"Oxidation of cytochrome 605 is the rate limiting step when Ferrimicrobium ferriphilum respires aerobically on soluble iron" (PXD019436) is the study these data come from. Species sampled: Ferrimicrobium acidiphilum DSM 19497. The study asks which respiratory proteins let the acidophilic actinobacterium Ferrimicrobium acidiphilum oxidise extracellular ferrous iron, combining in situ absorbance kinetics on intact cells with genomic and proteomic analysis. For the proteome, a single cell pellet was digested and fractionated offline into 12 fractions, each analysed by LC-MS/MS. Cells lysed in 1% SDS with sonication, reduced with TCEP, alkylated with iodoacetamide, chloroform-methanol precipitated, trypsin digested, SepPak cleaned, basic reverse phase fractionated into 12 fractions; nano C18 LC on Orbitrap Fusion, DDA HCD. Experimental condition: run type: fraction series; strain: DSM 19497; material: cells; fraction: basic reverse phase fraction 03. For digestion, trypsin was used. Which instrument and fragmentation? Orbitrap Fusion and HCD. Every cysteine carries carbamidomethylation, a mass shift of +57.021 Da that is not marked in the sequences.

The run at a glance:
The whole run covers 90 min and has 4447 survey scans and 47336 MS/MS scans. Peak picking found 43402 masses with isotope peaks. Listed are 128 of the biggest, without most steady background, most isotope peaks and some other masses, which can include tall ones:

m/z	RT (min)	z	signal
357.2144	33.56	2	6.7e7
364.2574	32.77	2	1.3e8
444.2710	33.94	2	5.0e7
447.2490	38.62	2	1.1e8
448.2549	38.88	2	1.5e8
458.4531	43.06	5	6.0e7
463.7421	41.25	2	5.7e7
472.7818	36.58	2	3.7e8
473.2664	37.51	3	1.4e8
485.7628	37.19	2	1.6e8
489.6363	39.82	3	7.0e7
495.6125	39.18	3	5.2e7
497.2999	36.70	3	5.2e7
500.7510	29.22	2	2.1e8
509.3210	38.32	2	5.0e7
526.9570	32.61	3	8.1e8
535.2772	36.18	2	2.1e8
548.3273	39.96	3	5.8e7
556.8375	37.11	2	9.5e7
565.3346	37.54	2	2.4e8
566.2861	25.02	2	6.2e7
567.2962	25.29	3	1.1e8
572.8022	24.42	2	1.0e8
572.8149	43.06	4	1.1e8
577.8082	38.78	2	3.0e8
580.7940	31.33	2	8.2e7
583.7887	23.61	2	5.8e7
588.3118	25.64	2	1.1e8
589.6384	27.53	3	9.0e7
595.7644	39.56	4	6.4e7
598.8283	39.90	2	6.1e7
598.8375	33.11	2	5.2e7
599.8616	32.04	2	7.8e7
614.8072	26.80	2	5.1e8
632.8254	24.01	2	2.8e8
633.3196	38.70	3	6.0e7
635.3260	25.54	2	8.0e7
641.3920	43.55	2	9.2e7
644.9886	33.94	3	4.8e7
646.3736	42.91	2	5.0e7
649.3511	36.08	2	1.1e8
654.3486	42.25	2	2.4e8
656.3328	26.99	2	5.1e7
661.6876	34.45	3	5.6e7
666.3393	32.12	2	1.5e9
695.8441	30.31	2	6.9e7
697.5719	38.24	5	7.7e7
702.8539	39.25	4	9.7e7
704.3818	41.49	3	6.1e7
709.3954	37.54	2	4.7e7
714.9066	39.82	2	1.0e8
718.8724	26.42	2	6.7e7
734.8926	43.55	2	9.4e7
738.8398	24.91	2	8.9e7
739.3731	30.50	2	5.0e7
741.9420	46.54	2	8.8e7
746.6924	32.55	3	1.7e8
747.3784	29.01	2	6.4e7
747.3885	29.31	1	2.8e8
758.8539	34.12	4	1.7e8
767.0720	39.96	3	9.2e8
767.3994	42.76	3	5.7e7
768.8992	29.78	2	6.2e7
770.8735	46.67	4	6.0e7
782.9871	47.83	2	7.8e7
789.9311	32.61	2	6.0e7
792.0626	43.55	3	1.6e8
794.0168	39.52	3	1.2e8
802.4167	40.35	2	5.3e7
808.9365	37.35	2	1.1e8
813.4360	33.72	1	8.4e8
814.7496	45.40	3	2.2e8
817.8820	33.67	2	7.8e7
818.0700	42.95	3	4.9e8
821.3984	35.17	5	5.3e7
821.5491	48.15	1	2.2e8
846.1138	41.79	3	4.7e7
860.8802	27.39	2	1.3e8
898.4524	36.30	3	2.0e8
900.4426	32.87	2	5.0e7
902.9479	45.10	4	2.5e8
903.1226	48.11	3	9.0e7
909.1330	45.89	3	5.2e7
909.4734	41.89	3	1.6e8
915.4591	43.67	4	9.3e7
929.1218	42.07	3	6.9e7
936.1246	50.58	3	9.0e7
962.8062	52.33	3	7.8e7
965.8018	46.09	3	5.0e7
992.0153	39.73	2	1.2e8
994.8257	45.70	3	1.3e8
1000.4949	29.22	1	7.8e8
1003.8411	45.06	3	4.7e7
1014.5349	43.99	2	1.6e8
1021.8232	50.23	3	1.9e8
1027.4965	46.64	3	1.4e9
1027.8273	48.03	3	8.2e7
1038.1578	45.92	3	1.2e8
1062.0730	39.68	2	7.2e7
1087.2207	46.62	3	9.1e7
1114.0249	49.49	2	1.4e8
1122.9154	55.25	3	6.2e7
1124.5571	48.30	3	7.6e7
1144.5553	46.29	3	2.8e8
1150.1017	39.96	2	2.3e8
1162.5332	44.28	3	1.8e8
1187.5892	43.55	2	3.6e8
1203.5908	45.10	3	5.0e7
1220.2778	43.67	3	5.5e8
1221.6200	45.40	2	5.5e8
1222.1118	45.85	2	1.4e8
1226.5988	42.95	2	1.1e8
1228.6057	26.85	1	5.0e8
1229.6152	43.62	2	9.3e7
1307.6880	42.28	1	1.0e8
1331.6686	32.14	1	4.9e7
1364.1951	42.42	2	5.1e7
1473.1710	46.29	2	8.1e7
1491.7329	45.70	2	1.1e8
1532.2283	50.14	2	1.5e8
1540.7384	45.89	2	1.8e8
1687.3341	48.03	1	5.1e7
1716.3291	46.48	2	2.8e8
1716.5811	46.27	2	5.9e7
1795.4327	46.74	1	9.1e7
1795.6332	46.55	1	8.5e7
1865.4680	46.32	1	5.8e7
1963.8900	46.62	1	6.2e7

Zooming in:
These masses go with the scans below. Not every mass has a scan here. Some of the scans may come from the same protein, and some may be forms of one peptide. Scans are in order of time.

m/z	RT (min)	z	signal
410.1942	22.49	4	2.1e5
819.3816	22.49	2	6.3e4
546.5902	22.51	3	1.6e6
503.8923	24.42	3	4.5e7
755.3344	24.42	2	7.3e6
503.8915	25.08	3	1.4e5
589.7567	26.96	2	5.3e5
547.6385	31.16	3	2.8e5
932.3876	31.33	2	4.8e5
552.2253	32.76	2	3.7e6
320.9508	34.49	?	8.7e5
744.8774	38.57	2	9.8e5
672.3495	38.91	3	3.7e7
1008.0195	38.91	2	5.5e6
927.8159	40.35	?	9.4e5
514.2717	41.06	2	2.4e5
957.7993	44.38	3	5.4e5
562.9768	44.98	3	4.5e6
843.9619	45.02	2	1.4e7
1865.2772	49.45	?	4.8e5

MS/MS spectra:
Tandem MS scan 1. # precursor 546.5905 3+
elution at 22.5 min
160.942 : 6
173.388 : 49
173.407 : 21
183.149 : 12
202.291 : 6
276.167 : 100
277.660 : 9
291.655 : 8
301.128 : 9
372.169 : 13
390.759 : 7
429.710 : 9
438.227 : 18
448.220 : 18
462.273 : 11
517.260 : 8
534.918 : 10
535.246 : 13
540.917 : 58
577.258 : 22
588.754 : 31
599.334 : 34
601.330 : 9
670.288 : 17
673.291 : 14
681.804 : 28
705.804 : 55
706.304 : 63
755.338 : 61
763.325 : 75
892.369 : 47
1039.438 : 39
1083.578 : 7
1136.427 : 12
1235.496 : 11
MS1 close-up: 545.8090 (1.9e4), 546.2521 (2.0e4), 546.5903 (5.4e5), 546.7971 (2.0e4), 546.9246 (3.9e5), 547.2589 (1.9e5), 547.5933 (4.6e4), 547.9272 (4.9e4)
Interpreted peaks:
276.17	y2
448.22	y4
577.26	y5
706.30	y6
763.33	y7
892.37	y8
1039.44	y9
588.75	y10²⁺
670.29	y11²⁺
705.80	y12²⁺
755.34	y13²⁺
462.27	b4
599.33	b5
438.23	b7²⁺
681.80	b12²⁺
291.66	b5-NH3²⁺
429.71	b7-NH3²⁺
673.29	b12-NH3²⁺
540.92	prec-NH3³⁺
372.17	int. AYH
Rank 1: KVAYHFEGEEGDTR (99%)

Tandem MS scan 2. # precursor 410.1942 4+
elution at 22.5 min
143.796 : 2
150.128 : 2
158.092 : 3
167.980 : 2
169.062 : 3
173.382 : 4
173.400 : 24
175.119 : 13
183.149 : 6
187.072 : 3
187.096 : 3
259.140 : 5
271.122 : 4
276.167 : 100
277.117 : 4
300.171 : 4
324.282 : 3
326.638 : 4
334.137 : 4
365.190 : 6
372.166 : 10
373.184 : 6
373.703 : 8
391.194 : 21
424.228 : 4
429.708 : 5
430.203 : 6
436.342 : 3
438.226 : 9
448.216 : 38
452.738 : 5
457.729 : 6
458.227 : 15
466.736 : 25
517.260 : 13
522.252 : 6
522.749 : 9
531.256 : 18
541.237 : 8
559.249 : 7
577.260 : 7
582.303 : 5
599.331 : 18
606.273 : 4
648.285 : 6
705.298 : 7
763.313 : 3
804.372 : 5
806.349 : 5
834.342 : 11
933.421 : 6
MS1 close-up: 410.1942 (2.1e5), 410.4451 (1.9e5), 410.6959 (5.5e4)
Same neutral mass as scan 1, in a different charge state and at about the same time. Shared peaks include that scan's b5, b7²⁺, y2, y4 and y5.
Interpreted peaks:
175.12	y1
276.17	y2
391.19	y3
448.22	y4
577.26	y5
599.33	b5
300.17	b5²⁺
373.70	b6²⁺
438.23	b7²⁺
466.74	b8²⁺
531.26	b9²⁺
158.09	y1-NH3
259.14	y2-NH3
373.18	y3-H2O
187.10	y3-H2O²⁺
430.20	y4-H2O
559.25	y5-H2O
582.30	b5-NH3
365.19	b6-NH3²⁺
429.71	b7-NH3²⁺
457.73	b8-H2O²⁺
458.23	b8-NH3²⁺
522.25	b9-H2O²⁺
522.75	b9-NH3²⁺
169.06	int. EG-H2O
187.07	int. EG
277.12	int. FE
372.17	int. AYH
Rank 1: KVAYHFEGEEGDTR (99%)

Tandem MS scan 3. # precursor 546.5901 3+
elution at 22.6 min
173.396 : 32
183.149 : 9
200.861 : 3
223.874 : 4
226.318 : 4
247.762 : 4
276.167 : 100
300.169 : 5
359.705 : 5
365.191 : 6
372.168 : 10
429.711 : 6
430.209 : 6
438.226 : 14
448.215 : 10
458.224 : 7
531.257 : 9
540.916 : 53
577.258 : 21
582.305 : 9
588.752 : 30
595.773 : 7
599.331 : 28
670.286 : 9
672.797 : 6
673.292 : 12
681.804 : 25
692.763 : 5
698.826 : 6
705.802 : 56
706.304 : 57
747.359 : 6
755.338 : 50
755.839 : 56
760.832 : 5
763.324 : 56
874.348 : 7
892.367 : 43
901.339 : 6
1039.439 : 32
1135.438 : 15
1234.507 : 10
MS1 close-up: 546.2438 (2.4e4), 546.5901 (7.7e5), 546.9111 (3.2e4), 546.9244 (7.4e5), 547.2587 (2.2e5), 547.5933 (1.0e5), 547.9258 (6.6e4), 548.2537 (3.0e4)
The same neutral mass as scan 2, in a different charge state and at about the same time. Shared peaks include that scan's b5, b5²⁺, b7²⁺, b9²⁺, y2, y4 and y5.
Interpreted peaks:
276.17	y2
448.22	y4
577.26	y5
706.30	y6
763.32	y7
892.37	y8
1039.44	y9
588.75	y10²⁺
670.29	y11²⁺
705.80	y12²⁺
755.34	y13²⁺
599.33	b5
300.17	b5²⁺
438.23	b7²⁺
531.26	b9²⁺
595.77	b10²⁺
681.80	b12²⁺
430.21	y4-H2O
874.35	y8-H2O
582.31	b5-NH3
365.19	b6-NH3²⁺
429.71	b7-NH3²⁺
458.22	b8-NH3²⁺
672.80	b12-H2O²⁺
673.29	b12-NH3²⁺
540.92	prec-NH3³⁺
372.17	int. AYH
755.84	y13²⁺ M+1
Rank 1: KVAYHFEGEEGDTR (99%)

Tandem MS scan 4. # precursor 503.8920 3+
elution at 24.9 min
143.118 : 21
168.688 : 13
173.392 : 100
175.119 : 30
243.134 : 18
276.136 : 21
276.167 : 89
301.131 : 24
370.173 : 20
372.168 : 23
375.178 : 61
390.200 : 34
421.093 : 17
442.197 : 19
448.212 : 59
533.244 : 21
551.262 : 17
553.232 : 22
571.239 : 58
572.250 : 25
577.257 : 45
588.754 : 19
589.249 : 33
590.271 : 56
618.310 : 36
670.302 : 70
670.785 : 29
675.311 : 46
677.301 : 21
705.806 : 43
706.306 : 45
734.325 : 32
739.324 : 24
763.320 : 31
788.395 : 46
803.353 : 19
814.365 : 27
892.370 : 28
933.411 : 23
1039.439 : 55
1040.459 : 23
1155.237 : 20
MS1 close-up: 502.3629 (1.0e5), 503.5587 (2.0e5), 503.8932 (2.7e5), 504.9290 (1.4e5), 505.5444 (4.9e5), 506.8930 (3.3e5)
Against scan 2, the neutral mass is about 128.09 Da lighter. Recurring here: that scan's y1, y2, y4 and y5.
Interpreted peaks:
175.12	y1
276.17	y2
448.21	y4
577.26	y5
706.31	y6
763.32	y7
892.37	y8
1039.44	y9
588.75	y10²⁺
705.81	y12²⁺
618.31	b5
933.41	b8
143.12	a2
372.17	int. AYH
Rank 1: VAYHFEGEEGDTR (99%)

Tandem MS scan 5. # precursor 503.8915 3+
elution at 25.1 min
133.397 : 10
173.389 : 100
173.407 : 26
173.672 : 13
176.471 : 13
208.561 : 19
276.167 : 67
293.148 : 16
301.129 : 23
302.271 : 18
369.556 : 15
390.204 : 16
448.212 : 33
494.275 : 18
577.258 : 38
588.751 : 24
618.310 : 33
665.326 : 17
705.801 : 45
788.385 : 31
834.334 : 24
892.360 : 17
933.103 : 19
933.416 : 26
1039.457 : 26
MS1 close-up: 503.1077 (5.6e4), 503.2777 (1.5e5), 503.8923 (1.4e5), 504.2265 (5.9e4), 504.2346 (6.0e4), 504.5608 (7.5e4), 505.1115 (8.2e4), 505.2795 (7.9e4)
The same precursor as scan 4 and at about the same time. Shared peaks include that scan's b5, b8, y2, y4, y5, y8, y10²⁺ and y12²⁺.
Interpreted peaks:
276.17	y2
448.21	y4
577.26	y5
892.36	y8
588.75	y10²⁺
705.80	y12²⁺
618.31	b5
933.42	b8
301.13	int. YH
Rank 1: VAYHFEGEEGDTR (99%)

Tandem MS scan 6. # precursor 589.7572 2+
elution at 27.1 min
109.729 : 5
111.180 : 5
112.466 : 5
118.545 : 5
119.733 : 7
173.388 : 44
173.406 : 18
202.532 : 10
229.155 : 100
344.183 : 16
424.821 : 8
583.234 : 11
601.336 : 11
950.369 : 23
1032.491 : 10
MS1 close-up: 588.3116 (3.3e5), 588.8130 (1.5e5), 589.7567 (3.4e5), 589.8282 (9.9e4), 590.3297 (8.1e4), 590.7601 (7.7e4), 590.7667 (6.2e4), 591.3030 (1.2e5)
Interpreted peaks:
229.16	y2
344.18	y3
950.37	b9
Rank 1: EATETSSEDPL (60%); alternatively none of these (40%)

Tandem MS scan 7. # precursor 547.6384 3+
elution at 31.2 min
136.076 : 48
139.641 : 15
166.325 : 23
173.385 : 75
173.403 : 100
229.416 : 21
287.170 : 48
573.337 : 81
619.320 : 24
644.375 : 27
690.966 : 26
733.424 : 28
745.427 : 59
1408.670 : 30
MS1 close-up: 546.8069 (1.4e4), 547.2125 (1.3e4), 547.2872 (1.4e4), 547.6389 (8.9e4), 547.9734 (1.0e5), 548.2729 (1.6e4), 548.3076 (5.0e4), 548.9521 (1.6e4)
Interpreted peaks:
573.34	y5
287.17	y5²⁺
644.38	y6
745.43	y7
733.42	b6
136.08	imm(Y)
Rank 1: YKVTQLYTAPTSIR (90%)

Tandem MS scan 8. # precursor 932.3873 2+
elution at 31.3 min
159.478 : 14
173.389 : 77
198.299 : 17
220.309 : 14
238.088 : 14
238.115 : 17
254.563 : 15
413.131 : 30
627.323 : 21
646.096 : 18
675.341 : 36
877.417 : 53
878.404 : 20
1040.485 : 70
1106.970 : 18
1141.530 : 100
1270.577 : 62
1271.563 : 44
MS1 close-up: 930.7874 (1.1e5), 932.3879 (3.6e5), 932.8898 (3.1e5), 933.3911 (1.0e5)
Interpreted peaks:
675.34	y6
877.42	y7
1040.49	y8
1141.53	y9
1270.58	y10
413.13	b4-H2O
Rank 1: EGEDYETYW[+15.9949]ATQAER (40%); alternatively none of these (60%)

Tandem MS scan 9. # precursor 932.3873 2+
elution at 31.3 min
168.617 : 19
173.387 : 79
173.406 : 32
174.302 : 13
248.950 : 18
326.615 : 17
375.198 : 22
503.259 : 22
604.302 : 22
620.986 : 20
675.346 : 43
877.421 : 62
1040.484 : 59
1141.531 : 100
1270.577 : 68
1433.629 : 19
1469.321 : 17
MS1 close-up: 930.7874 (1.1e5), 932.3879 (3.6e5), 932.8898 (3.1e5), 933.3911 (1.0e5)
Interpreted peaks:
375.20	y3
503.26	y4
604.30	y5
675.35	y6
877.42	y7
1040.48	y8
1141.53	y9
1270.58	y10
1433.63	y11
Rank 1: EGEDYETYW[+15.9949]ATQAER (90%)

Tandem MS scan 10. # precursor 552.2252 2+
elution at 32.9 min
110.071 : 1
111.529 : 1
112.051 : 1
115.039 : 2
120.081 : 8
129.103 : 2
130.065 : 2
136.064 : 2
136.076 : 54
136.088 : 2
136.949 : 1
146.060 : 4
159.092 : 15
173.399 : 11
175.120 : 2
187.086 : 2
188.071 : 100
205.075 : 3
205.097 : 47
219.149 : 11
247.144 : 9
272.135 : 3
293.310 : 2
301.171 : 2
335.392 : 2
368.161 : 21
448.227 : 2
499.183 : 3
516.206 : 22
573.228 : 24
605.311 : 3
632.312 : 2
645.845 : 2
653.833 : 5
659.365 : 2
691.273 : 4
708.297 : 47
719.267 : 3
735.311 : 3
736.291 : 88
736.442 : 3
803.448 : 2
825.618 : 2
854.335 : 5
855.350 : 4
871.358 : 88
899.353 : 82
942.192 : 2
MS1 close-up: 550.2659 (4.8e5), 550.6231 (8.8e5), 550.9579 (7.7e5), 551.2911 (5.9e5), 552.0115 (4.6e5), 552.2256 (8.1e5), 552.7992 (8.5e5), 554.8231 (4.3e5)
Interpreted peaks:
205.10	y1
368.16	y2
272.14	b2
516.21	b4
573.23	b5
736.29	b6
899.35	b7
187.09	y1-H2O
499.18	b4-NH3
719.27	b6-NH3
708.30	a6
871.36	a7
136.08	imm(Y)
159.09	imm(W)
Rank 1: RDEDGYYW (99%)

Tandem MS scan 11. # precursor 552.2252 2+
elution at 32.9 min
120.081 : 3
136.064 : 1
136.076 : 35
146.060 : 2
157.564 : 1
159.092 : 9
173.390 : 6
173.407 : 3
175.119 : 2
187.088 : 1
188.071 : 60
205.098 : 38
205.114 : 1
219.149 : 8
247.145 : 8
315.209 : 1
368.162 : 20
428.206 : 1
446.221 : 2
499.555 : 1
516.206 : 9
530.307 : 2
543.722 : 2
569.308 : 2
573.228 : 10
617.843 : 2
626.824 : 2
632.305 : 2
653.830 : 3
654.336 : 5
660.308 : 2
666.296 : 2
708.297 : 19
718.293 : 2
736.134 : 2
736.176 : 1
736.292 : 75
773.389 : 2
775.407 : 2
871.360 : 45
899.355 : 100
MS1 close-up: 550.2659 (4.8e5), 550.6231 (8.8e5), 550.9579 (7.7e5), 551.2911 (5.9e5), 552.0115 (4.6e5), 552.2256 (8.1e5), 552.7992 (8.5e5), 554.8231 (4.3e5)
The same precursor as scan 10 and at about the same time. Shared peaks include scan 10's b4, b5, b6, b7, y1 and y2.
Interpreted peaks:
205.10	y1
368.16	y2
516.21	b4
573.23	b5
736.29	b6
899.36	b7
187.09	y1-H2O
708.30	a6
871.36	a7
136.08	imm(Y)
159.09	imm(W)
Rank 1: RDEDGYYW (95%)

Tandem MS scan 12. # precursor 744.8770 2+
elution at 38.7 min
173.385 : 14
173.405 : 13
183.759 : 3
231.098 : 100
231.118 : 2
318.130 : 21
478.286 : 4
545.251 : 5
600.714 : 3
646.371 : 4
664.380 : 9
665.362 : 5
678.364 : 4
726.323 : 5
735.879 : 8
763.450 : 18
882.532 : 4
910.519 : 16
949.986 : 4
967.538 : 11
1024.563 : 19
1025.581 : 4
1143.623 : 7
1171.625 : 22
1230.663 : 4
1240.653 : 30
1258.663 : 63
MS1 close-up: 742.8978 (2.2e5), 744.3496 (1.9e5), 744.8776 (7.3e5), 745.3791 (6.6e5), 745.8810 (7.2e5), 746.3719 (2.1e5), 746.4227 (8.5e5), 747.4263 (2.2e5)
Interpreted peaks:
231.10	y2
318.13	y3
478.29	b5
664.38	b7
763.45	b8
910.52	b9
967.54	b10
1024.56	b11
1171.63	b12
1258.66	b13
678.36	b14²⁺
646.37	b7-H2O
1240.65	b13-H2O
1230.66	a13
735.88	prec-H2O²⁺
Rank 1: IGAVHSVVFGGFSPD (99%)

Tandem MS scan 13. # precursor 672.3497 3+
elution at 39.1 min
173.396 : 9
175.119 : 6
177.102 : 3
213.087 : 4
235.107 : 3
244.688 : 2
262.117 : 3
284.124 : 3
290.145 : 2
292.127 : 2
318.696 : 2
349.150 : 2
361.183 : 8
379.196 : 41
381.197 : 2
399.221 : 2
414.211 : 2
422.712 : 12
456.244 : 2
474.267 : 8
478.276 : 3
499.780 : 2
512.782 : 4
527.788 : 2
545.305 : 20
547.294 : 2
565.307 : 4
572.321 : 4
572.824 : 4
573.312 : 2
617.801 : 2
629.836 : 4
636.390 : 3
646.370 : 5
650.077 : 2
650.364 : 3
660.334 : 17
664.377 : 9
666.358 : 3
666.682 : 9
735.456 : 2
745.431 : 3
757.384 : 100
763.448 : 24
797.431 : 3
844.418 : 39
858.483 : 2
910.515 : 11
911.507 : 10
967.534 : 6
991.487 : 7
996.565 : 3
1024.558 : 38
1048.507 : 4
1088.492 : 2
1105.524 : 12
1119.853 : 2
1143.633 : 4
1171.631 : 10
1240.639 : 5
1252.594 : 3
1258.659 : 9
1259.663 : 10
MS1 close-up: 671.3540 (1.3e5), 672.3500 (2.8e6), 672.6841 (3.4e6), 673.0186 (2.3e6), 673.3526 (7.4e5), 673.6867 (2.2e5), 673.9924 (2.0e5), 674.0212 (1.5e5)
Relative to scan 12, the neutral mass is about 526.29 Da heavier. The peaks in common include scan 12's b5, b7, b8, b9, b10, b11, b12 and b13. Shifted by that mass: that scan's y2 to 757.38 (y7 here), y3 to 844.42 (y8 here).
Interpreted peaks:
175.12	y1
290.15	y2
361.18	y3
474.27	y4
545.31	y5
660.33	y6
757.38	y7
379.20	y7²⁺
844.42	y8
422.71	y8²⁺
991.49	y9
1048.51	y10
1105.52	y11
1252.59	y12
478.28	b5
565.31	b6
664.38	b7
763.45	b8
910.52	b9
967.53	b10
1024.56	b11
512.78	b11²⁺
1171.63	b12
1258.66	b13
629.84	b13²⁺
1088.49	y11-NH3
617.80	y12-H2O²⁺
547.29	b6-H2O
646.37	b7-H2O
745.43	b8-H2O
1240.64	b13-H2O
735.46	a8
996.57	a11
1143.63	a12
213.09	int. PD
235.11	int. FS
262.12	int. FGG
284.12	int. PDA
292.13	int. GFS
349.15	int. GGFS
1259.66	b13 M+1
Rank 1: IGAVHSVVFGGFSPDALADR (99%)

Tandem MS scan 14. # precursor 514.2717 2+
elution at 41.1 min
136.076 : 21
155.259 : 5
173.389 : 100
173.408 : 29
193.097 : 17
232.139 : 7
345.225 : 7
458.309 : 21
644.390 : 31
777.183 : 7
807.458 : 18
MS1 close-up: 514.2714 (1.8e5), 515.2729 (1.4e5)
Interpreted peaks:
232.14	y2
345.23	y3
458.31	y4
644.39	y5
807.46	y6
193.10	a2
136.08	imm(Y)
Rank 1: GYYWLLGR (99%)

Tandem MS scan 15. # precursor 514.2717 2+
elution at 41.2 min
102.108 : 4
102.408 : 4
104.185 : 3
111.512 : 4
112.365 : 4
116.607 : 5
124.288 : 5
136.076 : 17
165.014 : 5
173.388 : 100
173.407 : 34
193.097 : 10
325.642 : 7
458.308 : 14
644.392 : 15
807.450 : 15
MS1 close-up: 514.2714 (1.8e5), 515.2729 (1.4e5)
The same precursor as scan 14 and at about the same time. Shared peaks include scan 14's y4, y5 and y6.
Interpreted peaks:
458.31	y4
644.39	y5
807.45	y6
193.10	a2
136.08	imm(Y)
Rank 1: GYYWLLGR (90%)

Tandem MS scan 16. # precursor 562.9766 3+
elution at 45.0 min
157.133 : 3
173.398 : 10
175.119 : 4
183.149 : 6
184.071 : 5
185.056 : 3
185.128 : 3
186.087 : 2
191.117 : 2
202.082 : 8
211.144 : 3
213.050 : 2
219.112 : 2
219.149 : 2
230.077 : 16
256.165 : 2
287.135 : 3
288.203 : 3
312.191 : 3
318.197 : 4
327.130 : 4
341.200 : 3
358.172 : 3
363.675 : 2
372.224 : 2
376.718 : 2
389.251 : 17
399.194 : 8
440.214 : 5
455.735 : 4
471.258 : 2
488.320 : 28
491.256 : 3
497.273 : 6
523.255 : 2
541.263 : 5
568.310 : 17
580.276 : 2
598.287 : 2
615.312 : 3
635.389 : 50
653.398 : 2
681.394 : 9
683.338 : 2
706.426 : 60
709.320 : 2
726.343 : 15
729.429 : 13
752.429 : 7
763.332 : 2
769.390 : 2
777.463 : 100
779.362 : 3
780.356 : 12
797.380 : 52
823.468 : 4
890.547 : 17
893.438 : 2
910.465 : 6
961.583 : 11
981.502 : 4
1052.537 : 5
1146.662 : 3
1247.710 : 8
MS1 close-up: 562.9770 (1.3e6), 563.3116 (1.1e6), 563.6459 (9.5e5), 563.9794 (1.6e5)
Interpreted peaks:
175.12	y1
288.20	y2
389.25	y3
488.32	y4
635.39	y5
318.20	y5²⁺
706.43	y6
777.46	y7
890.55	y8
961.58	y9
1146.66	y11
1247.71	y12
729.43	y14²⁺
230.08	b2
327.13	b3
440.21	b4
541.26	b5
598.29	b6
726.34	b7
797.38	b8
910.47	b9
981.50	b10
1052.54	b11
372.22	y3-NH3
213.05	b2-NH3
523.26	b5-H2O
580.28	b6-H2O
709.32	b7-NH3
779.36	b8-H2O
780.36	b8-NH3
893.44	b9-NH3
202.08	a2
157.13	int. AI-CO
183.15	int. PI-CO
185.13	int. AI
186.09	int. GQ
191.12	int. AF-CO
211.14	int. PI
219.11	int. AF
256.17	int. AIA
287.14	int. TGQ
312.19	int. PIT
358.17	int. TGQA
497.27	int. PITGQ
568.31	int. PITGQA
Rank 1: NDPITGQAIAAFVTLR (99%)

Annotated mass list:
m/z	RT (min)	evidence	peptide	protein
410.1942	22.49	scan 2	KVAYHFEGEEGDTR	acsA2
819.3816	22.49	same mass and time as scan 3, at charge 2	KVAYHFEGEEGDTR	acsA2
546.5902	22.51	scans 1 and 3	KVAYHFEGEEGDTR	acsA2
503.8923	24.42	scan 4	VAYHFEGEEGDTR	acsA2
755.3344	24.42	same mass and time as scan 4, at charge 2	VAYHFEGEEGDTR	acsA2
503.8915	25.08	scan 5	VAYHFEGEEGDTR	acsA2
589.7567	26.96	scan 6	EATETSSEDPL (uncertain)	acsA2, if the peptide is right
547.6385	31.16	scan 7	YKVTQLYTAPTSIR	acsA2
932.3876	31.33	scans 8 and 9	EGEDYETYW[+15.9949]ATQAER	acsA2
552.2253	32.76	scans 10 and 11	RDEDGYYW	acsA2
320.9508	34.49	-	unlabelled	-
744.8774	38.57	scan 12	IGAVHSVVFGGFSPD	acsA2
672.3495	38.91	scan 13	IGAVHSVVFGGFSPDALADR	acsA2
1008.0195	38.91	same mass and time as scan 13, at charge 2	IGAVHSVVFGGFSPDALADR	acsA2
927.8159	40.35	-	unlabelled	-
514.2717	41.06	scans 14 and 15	GYYWLLGR	acsA2
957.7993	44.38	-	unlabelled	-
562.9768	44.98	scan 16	NDPITGQAIAAFVTLR	acsA2
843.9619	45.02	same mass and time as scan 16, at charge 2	NDPITGQAIAAFVTLR	acsA2
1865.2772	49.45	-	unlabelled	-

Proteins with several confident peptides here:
- Scans 1, 2, 3, 4, 5, 7, 9, 10, 11, 12, 13, 14, 15 and 16: 9 peptides of Acetate--CoA ligase (acsA2, A0A0D8FRT3). These scans cover residues 38-52, 96-109, 158-177, 350-363, 511-522 and 558-573 of its 659 residues. Scans 6 and 8 may belong here too.